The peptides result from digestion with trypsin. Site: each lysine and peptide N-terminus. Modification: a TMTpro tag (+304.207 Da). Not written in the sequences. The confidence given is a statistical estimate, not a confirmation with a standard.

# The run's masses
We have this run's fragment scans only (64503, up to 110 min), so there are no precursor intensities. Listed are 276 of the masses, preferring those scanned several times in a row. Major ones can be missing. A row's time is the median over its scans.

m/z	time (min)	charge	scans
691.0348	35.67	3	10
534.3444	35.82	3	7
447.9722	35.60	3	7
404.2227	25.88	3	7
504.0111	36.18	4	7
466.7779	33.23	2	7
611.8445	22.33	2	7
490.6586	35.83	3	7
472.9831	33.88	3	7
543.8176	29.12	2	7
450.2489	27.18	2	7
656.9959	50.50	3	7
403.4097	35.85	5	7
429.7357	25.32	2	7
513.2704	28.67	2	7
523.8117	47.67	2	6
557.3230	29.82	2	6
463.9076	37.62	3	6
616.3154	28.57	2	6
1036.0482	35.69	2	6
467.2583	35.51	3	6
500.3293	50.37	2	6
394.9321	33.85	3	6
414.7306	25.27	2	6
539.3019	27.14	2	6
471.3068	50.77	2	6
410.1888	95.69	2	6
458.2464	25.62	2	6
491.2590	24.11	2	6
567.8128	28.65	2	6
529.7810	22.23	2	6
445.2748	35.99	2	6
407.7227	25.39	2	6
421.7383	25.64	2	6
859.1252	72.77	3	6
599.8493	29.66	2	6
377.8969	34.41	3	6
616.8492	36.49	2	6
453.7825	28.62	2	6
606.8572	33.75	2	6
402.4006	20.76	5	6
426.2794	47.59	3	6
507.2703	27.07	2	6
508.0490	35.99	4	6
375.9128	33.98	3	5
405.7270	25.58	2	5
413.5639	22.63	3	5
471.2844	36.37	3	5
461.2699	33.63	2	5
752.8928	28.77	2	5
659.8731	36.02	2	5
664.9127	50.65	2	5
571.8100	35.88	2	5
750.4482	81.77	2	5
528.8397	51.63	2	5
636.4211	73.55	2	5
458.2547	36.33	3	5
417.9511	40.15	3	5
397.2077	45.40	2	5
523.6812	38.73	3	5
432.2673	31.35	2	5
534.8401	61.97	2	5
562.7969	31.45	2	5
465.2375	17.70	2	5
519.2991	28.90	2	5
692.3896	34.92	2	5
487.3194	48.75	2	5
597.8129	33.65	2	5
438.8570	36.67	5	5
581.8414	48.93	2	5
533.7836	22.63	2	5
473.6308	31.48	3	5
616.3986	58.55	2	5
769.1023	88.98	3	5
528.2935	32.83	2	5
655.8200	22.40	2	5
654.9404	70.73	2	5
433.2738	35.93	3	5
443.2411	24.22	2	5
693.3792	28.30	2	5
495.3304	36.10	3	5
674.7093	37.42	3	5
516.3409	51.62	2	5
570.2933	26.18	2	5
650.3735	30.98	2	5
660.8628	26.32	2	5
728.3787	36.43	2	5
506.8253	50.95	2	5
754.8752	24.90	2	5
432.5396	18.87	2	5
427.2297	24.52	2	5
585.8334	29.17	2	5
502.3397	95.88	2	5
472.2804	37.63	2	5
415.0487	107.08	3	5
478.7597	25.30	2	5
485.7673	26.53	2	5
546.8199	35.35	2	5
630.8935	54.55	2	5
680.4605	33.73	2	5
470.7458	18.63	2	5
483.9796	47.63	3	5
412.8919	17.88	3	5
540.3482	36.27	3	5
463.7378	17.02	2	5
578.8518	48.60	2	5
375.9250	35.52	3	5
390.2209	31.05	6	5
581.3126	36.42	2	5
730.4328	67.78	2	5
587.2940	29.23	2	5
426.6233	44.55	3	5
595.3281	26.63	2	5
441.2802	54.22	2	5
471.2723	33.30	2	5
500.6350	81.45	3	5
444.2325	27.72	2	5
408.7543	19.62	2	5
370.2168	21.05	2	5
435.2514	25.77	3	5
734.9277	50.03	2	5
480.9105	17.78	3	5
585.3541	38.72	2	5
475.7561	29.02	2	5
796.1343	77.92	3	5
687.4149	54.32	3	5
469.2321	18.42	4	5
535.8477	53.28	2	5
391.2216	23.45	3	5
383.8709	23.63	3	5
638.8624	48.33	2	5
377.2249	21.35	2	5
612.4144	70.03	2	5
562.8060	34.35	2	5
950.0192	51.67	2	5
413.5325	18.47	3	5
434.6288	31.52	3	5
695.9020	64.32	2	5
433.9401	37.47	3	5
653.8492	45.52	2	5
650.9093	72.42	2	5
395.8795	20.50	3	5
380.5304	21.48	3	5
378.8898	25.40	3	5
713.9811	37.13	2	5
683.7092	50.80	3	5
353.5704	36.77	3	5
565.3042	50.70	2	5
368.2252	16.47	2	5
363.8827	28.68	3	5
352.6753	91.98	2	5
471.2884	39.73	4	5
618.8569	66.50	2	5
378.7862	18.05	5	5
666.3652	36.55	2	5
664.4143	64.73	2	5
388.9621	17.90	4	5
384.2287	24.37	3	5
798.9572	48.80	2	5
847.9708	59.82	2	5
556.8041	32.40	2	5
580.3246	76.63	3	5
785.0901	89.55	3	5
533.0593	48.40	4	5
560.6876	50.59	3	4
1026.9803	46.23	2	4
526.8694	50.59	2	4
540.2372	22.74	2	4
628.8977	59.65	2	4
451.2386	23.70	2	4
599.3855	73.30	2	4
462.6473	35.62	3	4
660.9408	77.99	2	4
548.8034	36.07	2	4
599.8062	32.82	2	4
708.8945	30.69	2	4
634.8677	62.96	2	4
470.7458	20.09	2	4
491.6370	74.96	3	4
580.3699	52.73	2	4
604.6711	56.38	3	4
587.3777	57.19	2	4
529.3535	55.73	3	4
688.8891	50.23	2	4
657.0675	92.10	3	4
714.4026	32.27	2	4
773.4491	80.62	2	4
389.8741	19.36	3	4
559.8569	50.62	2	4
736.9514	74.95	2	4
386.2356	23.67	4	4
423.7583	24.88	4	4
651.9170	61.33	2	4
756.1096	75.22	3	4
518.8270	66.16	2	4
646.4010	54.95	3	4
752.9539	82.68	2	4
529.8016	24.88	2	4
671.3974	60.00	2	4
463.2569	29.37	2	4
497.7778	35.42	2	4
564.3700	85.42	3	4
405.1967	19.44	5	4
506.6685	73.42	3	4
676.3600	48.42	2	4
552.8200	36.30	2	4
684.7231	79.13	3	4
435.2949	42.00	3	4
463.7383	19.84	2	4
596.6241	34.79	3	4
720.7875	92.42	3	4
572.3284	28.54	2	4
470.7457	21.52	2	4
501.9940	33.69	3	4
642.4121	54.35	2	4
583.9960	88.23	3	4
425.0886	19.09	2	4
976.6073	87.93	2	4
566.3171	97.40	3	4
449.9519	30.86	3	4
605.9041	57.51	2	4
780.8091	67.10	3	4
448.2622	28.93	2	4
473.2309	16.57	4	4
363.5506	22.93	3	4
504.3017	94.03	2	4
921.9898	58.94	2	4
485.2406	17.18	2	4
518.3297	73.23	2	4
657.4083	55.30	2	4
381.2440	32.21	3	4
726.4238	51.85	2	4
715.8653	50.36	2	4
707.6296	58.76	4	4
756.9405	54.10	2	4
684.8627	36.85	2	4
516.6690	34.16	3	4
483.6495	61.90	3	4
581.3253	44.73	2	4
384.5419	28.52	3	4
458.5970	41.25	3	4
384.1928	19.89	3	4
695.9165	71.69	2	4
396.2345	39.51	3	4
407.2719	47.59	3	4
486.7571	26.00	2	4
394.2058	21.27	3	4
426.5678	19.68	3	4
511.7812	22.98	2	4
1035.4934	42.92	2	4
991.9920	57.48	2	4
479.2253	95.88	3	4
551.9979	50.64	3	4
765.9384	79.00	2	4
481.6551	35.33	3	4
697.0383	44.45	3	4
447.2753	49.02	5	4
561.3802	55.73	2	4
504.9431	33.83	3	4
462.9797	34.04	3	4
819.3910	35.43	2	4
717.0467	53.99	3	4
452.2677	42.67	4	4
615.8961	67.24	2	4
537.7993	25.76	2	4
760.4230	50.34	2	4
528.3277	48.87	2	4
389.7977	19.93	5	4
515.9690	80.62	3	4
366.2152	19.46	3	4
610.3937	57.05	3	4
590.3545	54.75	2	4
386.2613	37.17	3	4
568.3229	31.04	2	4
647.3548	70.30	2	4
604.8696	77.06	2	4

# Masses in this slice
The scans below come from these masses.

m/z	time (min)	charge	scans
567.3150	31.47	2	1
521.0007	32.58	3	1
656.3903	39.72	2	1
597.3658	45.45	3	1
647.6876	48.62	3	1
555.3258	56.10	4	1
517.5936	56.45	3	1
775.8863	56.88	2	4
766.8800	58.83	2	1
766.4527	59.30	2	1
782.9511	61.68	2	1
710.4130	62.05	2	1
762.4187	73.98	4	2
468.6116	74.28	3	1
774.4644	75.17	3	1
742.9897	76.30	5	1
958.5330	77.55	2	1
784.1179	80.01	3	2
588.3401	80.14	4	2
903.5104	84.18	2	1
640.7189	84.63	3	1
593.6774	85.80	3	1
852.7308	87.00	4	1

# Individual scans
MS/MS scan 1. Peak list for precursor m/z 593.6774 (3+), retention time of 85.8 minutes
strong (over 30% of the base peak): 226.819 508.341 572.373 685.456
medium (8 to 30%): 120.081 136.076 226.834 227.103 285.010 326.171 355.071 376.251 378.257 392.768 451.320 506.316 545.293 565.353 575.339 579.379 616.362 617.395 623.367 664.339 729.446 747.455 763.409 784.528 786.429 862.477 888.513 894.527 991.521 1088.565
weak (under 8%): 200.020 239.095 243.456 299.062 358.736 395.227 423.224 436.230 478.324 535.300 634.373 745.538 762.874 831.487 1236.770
Potential peptides:
#1 IESLFVYDGK	secure, 99%
Peaks accounted for:
120.081: Imm-F
136.076: Imm-Y
451.320: y1
508.341: y2
616.362: b3-H2O
623.367: y3
634.373: b3
729.446: b4-H2O
747.455: b4
786.429: y4
894.527: b5

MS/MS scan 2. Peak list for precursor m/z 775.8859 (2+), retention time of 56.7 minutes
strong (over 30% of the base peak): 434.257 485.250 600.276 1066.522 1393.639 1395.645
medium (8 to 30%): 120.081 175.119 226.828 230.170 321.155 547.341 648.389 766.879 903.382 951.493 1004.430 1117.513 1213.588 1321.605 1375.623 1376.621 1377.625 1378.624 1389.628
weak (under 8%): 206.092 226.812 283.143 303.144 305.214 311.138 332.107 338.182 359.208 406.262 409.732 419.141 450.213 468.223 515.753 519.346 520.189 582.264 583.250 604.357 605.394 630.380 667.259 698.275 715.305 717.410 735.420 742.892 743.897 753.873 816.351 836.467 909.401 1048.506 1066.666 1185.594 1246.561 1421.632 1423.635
Potential peptides:
#1 EITSTDDFYR	secure, 99%
Peaks accounted for:
120.081: Imm-F
175.119: y1
283.143: internal FY-CO
305.214: tag ion
311.138: internal FY
321.155: y2-NH3
332.107: internal TDD
338.182: y2
406.262: a1
419.141: internal STDD
434.257: b1
468.223: y3-NH3
485.250: y3
519.346: a2
547.341: b2
582.264: y4-H2O
583.250: y4-NH3
600.276: y4
630.380: b3-H2O
648.389: b3
698.275: y5-NH3
715.305: y5
717.410: b4-H2O
735.420: b4
766.879: precursor-H2O++
816.351: y6
836.467: b5
903.382: y7
951.493: b6
1004.430: y8
1048.506: b7-H2O
1066.522: b7
1117.513: y9
1185.594: a8
1213.588: b8

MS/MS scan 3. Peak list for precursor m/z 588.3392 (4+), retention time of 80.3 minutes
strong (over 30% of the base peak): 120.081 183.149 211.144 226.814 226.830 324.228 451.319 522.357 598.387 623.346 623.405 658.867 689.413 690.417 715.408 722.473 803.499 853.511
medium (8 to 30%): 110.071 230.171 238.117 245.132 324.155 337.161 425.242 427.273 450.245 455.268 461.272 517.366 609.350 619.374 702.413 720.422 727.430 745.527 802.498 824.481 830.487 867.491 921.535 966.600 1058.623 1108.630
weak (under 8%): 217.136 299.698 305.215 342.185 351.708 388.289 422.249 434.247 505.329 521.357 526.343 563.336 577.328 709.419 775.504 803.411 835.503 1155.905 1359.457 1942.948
Potential peptides:
#1 TVNTFLGAHALPPEFK	secure, 99%
Peaks accounted for:
110.071: Imm-H
120.081: Imm-F
299.698: y2++
305.215: tag ion
324.155: internal PPE
337.161: internal GAHA
451.319: y1
461.272: y5++
505.329: b2
598.387: y2
619.374: b3
623.346: b9++
658.867: b10++
702.413: b4-H2O
709.419: y3-H2O
715.408: b11++
720.422: b4
727.430: y3
824.481: y4
867.491: b5
921.535: y5
1108.630: b8

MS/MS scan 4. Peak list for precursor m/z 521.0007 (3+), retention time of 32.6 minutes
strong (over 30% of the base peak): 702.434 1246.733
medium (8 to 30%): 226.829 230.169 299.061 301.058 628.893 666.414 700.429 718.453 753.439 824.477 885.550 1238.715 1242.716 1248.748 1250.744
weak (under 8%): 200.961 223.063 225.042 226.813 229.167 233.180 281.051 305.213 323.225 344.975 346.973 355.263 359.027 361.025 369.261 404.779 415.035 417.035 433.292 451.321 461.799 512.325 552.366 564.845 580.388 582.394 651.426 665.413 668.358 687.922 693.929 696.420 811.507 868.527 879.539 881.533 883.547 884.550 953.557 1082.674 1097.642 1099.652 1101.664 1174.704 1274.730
Potential peptides:
#1 KAGGSTK	probable, 90%
Peaks accounted for:
305.213: tag ion
369.261: b1++
404.779: b2++
433.292: b3++
451.321: y1
461.799: b4++
552.366: y2
696.420: y4
753.439: y5
824.477: y6

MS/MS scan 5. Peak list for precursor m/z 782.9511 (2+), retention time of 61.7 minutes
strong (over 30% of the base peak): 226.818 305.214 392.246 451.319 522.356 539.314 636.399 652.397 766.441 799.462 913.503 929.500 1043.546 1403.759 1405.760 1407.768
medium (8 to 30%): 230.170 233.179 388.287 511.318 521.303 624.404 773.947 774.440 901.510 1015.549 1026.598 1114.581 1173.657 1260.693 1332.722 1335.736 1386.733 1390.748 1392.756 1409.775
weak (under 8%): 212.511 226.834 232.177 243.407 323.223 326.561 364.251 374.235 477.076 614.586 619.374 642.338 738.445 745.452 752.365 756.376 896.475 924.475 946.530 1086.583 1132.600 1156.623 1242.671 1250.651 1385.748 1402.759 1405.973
Potential peptides:
#1 SFINYNAK	secure, 99%
Peaks accounted for:
305.214: tag ion
364.251: a1
392.246: b1
451.319: y1
511.318: a2
521.303: b2-H2O
522.356: y2
539.314: b2
619.374: y3-NH3
624.404: a3
636.399: y3
652.397: b3
738.445: a4
766.441: b4
773.947: precursor-H2O++
774.440: precursor-NH3++
799.462: y4
896.475: y5-NH3
901.510: a5
913.503: y5
929.500: b5
1015.549: a6
1043.546: b6
1086.583: a7
1114.581: b7
1156.623: y7-NH3
1173.657: y7

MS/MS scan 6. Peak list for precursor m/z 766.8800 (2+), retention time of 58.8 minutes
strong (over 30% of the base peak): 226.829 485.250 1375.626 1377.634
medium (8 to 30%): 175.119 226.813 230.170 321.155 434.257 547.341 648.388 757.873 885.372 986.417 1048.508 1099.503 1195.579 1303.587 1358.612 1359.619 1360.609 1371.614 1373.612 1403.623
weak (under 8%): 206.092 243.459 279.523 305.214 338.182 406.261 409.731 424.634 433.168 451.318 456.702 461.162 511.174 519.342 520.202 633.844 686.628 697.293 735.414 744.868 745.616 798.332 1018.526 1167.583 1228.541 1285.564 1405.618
Potential peptides:
#1 EITSTD(-h2o)DFYR	uncertain, 40%
#2 EITSTDD(-h2o)FYR	uncertain, 40%
#3 EITST(-h2o)DDFYR	outside chance, 10%
Peaks accounted for (first sequence):
175.119: y1
305.214: tag ion
321.155: y2-NH3
338.182: y2
406.261: a1
434.257: b1
461.162: internal TD(-h2o)DF
485.250: y3
519.342: a2
547.341: b2
648.388: b3
697.293: y5
735.414: b4
757.873: precursor-H2O++
798.332: y6
885.372: y7
986.417: y8
1048.508: b7
1099.503: y9
1167.583: a8
1195.579: b8

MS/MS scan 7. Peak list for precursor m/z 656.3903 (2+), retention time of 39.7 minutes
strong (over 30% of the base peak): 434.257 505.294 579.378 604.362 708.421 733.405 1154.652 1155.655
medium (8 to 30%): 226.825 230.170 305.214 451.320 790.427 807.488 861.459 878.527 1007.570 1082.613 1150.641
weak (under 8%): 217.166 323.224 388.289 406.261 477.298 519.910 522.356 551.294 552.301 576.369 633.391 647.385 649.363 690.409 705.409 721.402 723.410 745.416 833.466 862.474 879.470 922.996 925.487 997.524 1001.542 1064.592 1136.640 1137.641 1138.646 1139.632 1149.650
Potential peptides:
#1 EAVEGAK	secure, 99%
Peaks accounted for:
305.214: tag ion
406.261: a1
434.257: b1
451.320: y1
477.298: a2
505.294: b2
522.356: y2
576.369: a3
579.378: y3
604.362: b3
647.385: precursor-H2O++
690.409: y4-H2O
705.409: a4
708.421: y4
733.405: b4
790.427: b5
807.488: y5
833.466: a6
861.459: b6
878.527: y6

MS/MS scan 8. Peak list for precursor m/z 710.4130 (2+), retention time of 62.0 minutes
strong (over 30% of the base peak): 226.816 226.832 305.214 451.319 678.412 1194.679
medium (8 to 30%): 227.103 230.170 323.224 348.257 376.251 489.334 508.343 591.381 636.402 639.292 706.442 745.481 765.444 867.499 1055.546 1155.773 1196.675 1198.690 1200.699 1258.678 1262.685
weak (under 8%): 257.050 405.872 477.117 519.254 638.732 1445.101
Potential peptides:
#1 ALFEM(ox)GK	secure, 99%
Peaks accounted for:
305.214: tag ion
348.257: a1
376.251: b1
451.319: y1
489.334: b2
508.343: y2
591.381: y3-CH4SO
636.402: b3
678.412: precursor-CH4SO++
765.444: b4

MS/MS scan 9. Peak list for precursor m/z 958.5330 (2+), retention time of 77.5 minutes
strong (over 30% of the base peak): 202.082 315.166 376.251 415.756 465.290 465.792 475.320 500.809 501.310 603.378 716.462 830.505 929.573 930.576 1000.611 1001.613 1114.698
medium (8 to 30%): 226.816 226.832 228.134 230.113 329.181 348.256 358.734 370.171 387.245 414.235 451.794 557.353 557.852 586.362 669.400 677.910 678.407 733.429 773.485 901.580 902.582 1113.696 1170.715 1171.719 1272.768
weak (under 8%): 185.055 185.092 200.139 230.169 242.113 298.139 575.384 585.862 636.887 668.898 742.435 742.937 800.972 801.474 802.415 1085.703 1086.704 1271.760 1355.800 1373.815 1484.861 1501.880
Potential peptides: not identified

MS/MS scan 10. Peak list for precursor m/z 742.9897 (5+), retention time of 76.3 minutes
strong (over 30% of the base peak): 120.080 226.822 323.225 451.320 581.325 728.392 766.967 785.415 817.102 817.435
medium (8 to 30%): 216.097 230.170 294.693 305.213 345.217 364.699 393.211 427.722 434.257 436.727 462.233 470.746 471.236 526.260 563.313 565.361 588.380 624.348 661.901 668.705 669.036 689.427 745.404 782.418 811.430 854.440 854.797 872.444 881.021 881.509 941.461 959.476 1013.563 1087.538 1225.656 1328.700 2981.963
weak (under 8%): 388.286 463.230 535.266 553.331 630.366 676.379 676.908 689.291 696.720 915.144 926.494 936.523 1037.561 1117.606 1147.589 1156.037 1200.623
Potential peptides:
#1 EFFGSSQLSQFM(ox)DQTNPLSEITHKRR with an M+3 precursor	favoured, 75%
#2 EFFGSSQLSQFMDQTNPLSEITH(ox)KRR with an M+3 precursor	outside chance, 10%
#3 EFFGSSQLSQFMDQTNP(ox)LSEITHKRR with an M+3 precursor	outside chance, 5%
Peaks accounted for (first sequence):
120.080: Imm-F
305.213: tag ion
434.257: b1
553.331: a2
563.313: b2-H2O
581.325: b2
728.392: b3
785.415: b4
854.440: b5-H2O
872.444: b5
941.461: b6-H2O
959.476: b6
1087.538: b7
1200.623: b8

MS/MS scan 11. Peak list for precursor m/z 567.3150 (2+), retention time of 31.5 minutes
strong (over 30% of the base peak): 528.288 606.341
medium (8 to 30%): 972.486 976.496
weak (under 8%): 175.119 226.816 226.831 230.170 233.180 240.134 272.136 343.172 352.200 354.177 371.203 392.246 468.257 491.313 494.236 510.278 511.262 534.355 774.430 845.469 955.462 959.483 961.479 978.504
Potential peptides:
#1 SVDPAANR	secure, 99%
Peaks accounted for:
175.119: y1
240.134: internal PAA
272.136: y2-NH3
343.172: y3-NH3
354.177: internal PAAN
392.246: b1
491.313: b2
511.262: y5-NH3
528.288: y5
606.341: b3
774.430: b5
845.469: b6

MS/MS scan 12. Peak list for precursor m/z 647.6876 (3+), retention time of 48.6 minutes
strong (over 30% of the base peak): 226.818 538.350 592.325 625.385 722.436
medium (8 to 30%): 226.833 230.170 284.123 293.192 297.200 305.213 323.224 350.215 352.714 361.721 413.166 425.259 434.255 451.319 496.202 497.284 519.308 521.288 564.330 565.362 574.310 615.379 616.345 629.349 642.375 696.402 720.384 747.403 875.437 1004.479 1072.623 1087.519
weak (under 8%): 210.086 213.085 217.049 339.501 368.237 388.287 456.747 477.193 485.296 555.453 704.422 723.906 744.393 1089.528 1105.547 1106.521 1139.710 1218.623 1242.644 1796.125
Potential peptides:
#1 ESAPGEETLPSSK with an M+1 precursor	secure, 99%
Peaks accounted for:
284.123: internal PGE
305.213: tag ion
352.714: y4-H2O++
361.721: y4++
413.166: internal PGEE
434.255: b1
451.319: y1
521.288: b2
538.350: y2
564.330: a3
574.310: b3-H2O
592.325: b3
625.385: y3
704.422: y4-H2O
722.436: y4
875.437: b6
1004.479: b7
1087.519: b8-H2O
1218.623: b9

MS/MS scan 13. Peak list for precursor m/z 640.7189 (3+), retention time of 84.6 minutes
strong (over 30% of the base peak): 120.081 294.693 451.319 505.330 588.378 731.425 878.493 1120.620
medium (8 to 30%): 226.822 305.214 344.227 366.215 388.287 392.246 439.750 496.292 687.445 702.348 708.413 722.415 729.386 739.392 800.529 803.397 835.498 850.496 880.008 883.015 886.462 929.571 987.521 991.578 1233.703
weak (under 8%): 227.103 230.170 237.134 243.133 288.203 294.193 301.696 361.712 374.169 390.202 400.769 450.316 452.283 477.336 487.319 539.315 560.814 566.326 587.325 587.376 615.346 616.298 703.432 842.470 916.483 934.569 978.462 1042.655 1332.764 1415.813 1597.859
Potential peptides:
#1 SLPEFIELVHK	secure, 99%
Peaks accounted for:
120.081: Imm-F
227.103: internal PE
237.134: internal VH
243.133: internal IE
294.693: y2++
305.214: tag ion
344.227: y3++
374.169: internal PEF
390.202: internal EFI
392.246: b1
400.769: y4++
451.319: y1
477.336: a2
487.319: b2-H2O
505.330: b2
588.378: y2
616.298: internal PEFIE
687.445: y3
703.432: a4
708.413: y9++
731.425: b4
800.529: y4
850.496: a5
878.493: b5
929.571: y5
991.578: b6
1042.655: y6
1120.620: b7
1233.703: b8
1332.764: b9
1415.813: y9
Looks chimeric with: FNVGLVAITDVQNAR, charge 3, m/z 641.03; its peaks: b2 566.326, y5 587.325, y6 702.348, b4 722.415, y7 803.397, b5 835.498, y8 916.483, b6 934.569, y9 987.521

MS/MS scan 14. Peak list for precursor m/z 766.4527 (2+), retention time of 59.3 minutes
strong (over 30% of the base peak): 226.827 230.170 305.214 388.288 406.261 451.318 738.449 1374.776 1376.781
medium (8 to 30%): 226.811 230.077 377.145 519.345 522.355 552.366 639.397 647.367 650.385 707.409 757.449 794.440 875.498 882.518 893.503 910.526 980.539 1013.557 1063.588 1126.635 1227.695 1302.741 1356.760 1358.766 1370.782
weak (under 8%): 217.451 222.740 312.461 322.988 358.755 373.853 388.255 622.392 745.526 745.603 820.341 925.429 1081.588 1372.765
Potential peptides:
#1 TLMGSVSTK	secure, 99%
Peaks accounted for:
305.214: tag ion
406.261: b1
451.318: y1
519.345: b2
552.366: y2
622.392: a3
639.397: y3
650.385: b3
707.409: b4
757.449: precursor-H2O++
794.440: b5
875.498: b6-H2O
882.518: y6
893.503: b6
980.539: b7
1013.557: y7
1081.588: b8
1126.635: y8

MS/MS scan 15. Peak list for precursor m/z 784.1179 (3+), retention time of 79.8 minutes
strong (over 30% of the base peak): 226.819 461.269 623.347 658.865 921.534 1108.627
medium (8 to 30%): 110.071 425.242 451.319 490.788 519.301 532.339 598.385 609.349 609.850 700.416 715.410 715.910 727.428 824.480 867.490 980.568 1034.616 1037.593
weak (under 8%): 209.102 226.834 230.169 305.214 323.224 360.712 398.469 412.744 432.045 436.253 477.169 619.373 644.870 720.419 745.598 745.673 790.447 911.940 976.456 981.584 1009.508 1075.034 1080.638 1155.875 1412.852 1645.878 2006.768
Same neutral mass as scan 3, at another charge. The peaks in common include scan 3's b10++, b11++, y1, y2, y3, y4, y5 and y5++.
Potential peptides:
#1 TVNTFLGAHALPPEFK	secure, 99%
Peaks accounted for:
110.071: Imm-H
209.102: internal AH
305.214: tag ion
412.744: y4++
451.319: y1
461.269: y5++
598.385: y2
619.373: b3
623.347: b9++
658.865: b10++
715.410: b11++
715.910: b11++ iso1
720.419: b4
727.428: y3
824.480: y4
867.490: b5
921.534: y5
980.568: b6
1034.616: y6
1037.593: b7
1080.638: a8
1108.627: b8

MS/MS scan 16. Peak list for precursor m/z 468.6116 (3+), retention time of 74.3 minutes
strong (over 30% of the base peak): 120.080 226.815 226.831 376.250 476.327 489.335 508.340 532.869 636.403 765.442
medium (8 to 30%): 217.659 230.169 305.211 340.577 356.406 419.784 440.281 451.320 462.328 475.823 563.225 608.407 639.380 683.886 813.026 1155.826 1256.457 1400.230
Relative to scan 8, this peptide measures about 16.00 Da lighter. Recurring here: scan 8's b1, b2, b3, b4, y1 and y2.
Potential peptides:
#1 ALFEMGK	secure, 99%
Peaks accounted for:
120.080: Imm-F
305.211: tag ion
376.250: b1
451.320: y1
489.335: b2
508.340: y2
608.407: a3
636.403: b3
639.380: y3
765.442: b4

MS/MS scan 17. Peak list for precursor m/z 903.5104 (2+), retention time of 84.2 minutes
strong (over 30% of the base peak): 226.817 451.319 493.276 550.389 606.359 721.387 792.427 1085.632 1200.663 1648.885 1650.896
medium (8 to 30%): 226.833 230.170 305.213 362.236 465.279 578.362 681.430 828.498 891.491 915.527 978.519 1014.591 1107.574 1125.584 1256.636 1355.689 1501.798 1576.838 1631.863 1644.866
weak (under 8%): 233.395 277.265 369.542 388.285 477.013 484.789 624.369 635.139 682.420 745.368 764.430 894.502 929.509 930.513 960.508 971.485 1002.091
Potential peptides:
#1 GMIN(deam)AVSFMVK	secure, 99%
Peaks accounted for:
305.213: tag ion
362.236: b1
451.319: y1
465.279: a2
493.276: b2
550.389: y2
578.362: a3
606.359: b3
681.430: y3
721.387: b4
764.430: a5
792.427: b5
828.498: y4
891.491: b6
894.502: precursor-H2O++
915.527: y5
960.508: b7-H2O
978.519: b7
1014.591: y6
1085.632: y7
1107.574: b8-H2O
1125.584: b8
1200.663: y8
1256.636: b9
1355.689: b10

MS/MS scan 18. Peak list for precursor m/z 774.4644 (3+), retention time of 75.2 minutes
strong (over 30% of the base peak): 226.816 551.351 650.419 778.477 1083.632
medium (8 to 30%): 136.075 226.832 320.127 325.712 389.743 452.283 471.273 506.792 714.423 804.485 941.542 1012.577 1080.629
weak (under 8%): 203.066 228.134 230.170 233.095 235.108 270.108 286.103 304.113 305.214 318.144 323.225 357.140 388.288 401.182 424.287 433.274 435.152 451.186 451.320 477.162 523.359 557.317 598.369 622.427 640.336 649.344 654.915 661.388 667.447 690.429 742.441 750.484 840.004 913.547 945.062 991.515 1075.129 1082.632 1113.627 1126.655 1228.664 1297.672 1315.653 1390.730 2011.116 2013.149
Potential peptides:
#1 QTGKTALAIDAIINQR	probable, 90%
Peaks accounted for:
305.214: tag ion
433.274: b1
598.369: b6++
654.915: b7++
690.429: b8++
714.423: y6
804.485: b10++
840.004: b11++
945.062: y15++
1126.655: y10

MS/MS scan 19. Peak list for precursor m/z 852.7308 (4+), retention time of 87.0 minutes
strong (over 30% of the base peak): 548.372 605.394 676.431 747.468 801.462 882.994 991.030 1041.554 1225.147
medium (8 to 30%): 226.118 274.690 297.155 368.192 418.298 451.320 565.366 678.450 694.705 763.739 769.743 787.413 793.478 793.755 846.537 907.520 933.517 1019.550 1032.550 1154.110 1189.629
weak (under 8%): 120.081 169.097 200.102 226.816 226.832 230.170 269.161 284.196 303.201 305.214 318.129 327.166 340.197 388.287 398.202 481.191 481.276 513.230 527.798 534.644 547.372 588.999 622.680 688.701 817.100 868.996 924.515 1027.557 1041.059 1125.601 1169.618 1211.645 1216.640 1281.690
Potential peptides:
#1 LFIDNFDKYTDTPAGAALVAAGPK	secure, 99%
Peaks accounted for:
120.081: Imm-F
169.097: internal PA
200.102: internal AGA
226.118: internal PAG
274.690: y2++
284.196: internal ALV
297.155: internal PAGA
303.201: y3++
305.214: tag ion
318.129: internal TDT
327.166: internal TPAG
368.192: internal PAGAA
418.298: b1
451.320: y1
481.191: internal YTDT
481.276: internal PAGAAL
548.372: y2
565.366: b2
605.394: y3
676.431: y4
678.450: b3
747.468: y5
793.478: b4
801.462: b8++
846.537: y6
882.994: b9++
907.520: b5
924.515: b10-H2O++
933.517: b10++
991.030: b11++
1032.550: b12-H2O++
1041.554: b12++
1125.601: b14++
1154.110: b15++
1169.618: b7
1189.629: b16++
1216.640: b17-NH3++
1225.147: b17++
1281.690: b18++

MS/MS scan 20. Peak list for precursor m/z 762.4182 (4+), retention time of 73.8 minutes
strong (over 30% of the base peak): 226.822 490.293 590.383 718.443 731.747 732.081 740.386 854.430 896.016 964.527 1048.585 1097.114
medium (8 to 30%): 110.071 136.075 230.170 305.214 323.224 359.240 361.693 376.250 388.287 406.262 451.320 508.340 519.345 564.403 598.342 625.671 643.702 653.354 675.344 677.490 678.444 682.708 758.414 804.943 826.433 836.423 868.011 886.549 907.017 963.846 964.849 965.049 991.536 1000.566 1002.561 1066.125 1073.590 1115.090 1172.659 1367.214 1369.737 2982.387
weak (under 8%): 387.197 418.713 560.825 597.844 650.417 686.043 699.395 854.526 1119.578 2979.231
Potential peptides:
#1 TLAQTGN(deam)GWMTFKDHANLK	secure, 98%
Peaks accounted for:
110.071: Imm-H
305.214: tag ion
406.262: b1
451.320: y1
519.345: b2
564.403: y2
590.383: b3
678.444: y3
686.043: y12+++
718.443: b4
886.549: y5
907.017: y10++
991.536: b7

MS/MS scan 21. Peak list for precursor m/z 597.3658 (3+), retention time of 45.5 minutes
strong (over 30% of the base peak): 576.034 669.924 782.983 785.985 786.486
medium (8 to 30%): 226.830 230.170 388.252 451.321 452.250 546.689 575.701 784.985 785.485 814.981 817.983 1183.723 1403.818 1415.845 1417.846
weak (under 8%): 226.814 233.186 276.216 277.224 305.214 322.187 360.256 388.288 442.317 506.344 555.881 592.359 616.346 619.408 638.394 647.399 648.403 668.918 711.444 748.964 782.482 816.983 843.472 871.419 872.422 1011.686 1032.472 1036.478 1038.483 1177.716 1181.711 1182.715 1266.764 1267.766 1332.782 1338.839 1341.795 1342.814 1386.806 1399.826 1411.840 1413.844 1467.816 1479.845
Potential peptides:
#1 M(ox)PMVQKK	probable, 90%
Peaks accounted for:
305.214: tag ion
442.317: y2++
451.321: y1
452.250: b1
506.344: y3++
555.881: y4++
576.034: precursor-CH4SO+++
616.346: b3-CH4SO
669.924: y6++
843.472: b5-CH4SO
1011.686: y3
1338.839: y6

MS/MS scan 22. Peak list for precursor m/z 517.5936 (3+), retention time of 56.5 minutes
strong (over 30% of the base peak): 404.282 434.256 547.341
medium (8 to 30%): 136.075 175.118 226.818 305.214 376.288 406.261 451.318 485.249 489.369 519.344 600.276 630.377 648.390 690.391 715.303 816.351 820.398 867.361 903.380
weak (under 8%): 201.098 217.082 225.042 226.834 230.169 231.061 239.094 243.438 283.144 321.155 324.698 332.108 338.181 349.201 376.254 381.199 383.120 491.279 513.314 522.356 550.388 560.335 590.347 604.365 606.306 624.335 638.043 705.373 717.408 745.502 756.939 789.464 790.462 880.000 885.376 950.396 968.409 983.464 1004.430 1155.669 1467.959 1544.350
Same neutral mass as scan 2, at another charge and at about the same time. Shared peaks include that scan's y1, y2, y3, y4, y5, y6, y7 and y8.
Potential peptides:
#1 EITSTDDFYR	secure, 99%
Peaks accounted for:
136.075: Imm-Y
175.118: y1
217.082: internal TD
231.061: internal DD
305.214: tag ion
321.155: y2-NH3
332.108: internal TDD
338.181: y2
406.261: a1
434.256: b1
485.249: y3
519.344: a2
547.341: b2
600.276: y4
630.377: b3-H2O
648.390: b3
715.303: y5
717.408: b4-H2O
816.351: y6
885.376: y7-H2O
903.380: y7
1004.430: y8

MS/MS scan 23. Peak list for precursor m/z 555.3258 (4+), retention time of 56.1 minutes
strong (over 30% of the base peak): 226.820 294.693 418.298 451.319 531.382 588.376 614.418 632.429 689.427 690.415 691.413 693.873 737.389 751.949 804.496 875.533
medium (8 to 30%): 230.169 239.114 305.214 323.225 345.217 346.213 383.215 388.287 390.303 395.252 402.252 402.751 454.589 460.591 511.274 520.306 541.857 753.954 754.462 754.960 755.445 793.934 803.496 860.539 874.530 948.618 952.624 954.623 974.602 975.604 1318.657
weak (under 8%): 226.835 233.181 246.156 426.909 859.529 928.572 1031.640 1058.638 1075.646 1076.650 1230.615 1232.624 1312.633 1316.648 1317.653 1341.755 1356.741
Potential peptides:
#1 LLTLSGEQKEQHAR	probable, 95%
Peaks accounted for:
246.156: y2
305.214: tag ion
383.215: y3
390.303: a1
418.298: b1
511.274: y4
531.382: b2
614.418: b3-H2O
632.429: b3
693.873: y9++
737.389: y10++
793.934: y11++
Looks chimeric with: GTGLGLAVTHK, charge 3, m/z 554.68; its peaks: y1 451.319, b3 520.306, y2 588.376, y3 689.427, b6 803.496, y5 859.529, b7 874.530

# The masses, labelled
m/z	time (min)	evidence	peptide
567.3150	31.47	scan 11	SVDPAANR
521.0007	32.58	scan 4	KAGGSTK
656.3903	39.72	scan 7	EAVEGAK
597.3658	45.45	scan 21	M(ox)PMVQKK
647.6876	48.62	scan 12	ESAPGEETLPSSK with an M+1 precursor
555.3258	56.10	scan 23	LLTLSGEQKEQHAR
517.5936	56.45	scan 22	EITSTDDFYR
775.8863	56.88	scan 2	EITSTDDFYR
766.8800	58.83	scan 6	EITSTD(-h2o)DFYR (site uncertain)
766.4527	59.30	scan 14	TLMGSVSTK
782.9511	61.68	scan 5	SFINYNAK
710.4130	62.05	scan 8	ALFEM(ox)GK
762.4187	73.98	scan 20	TLAQTGN(deam)GWMTFKDHANLK
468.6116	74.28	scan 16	ALFEMGK
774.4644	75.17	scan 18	QTGKTALAIDAIINQR
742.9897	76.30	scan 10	EFFGSSQLSQFM(ox)DQTNPLSEITHKRR with an M+3 precursor (site uncertain)
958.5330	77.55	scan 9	not assigned
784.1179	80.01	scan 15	TVNTFLGAHALPPEFK
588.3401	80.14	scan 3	TVNTFLGAHALPPEFK
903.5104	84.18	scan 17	GMIN(deam)AVSFMVK
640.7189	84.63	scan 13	SLPEFIELVHK
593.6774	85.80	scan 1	IESLFVYDGK
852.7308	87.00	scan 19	LFIDNFDKYTDTPAGAALVAAGPK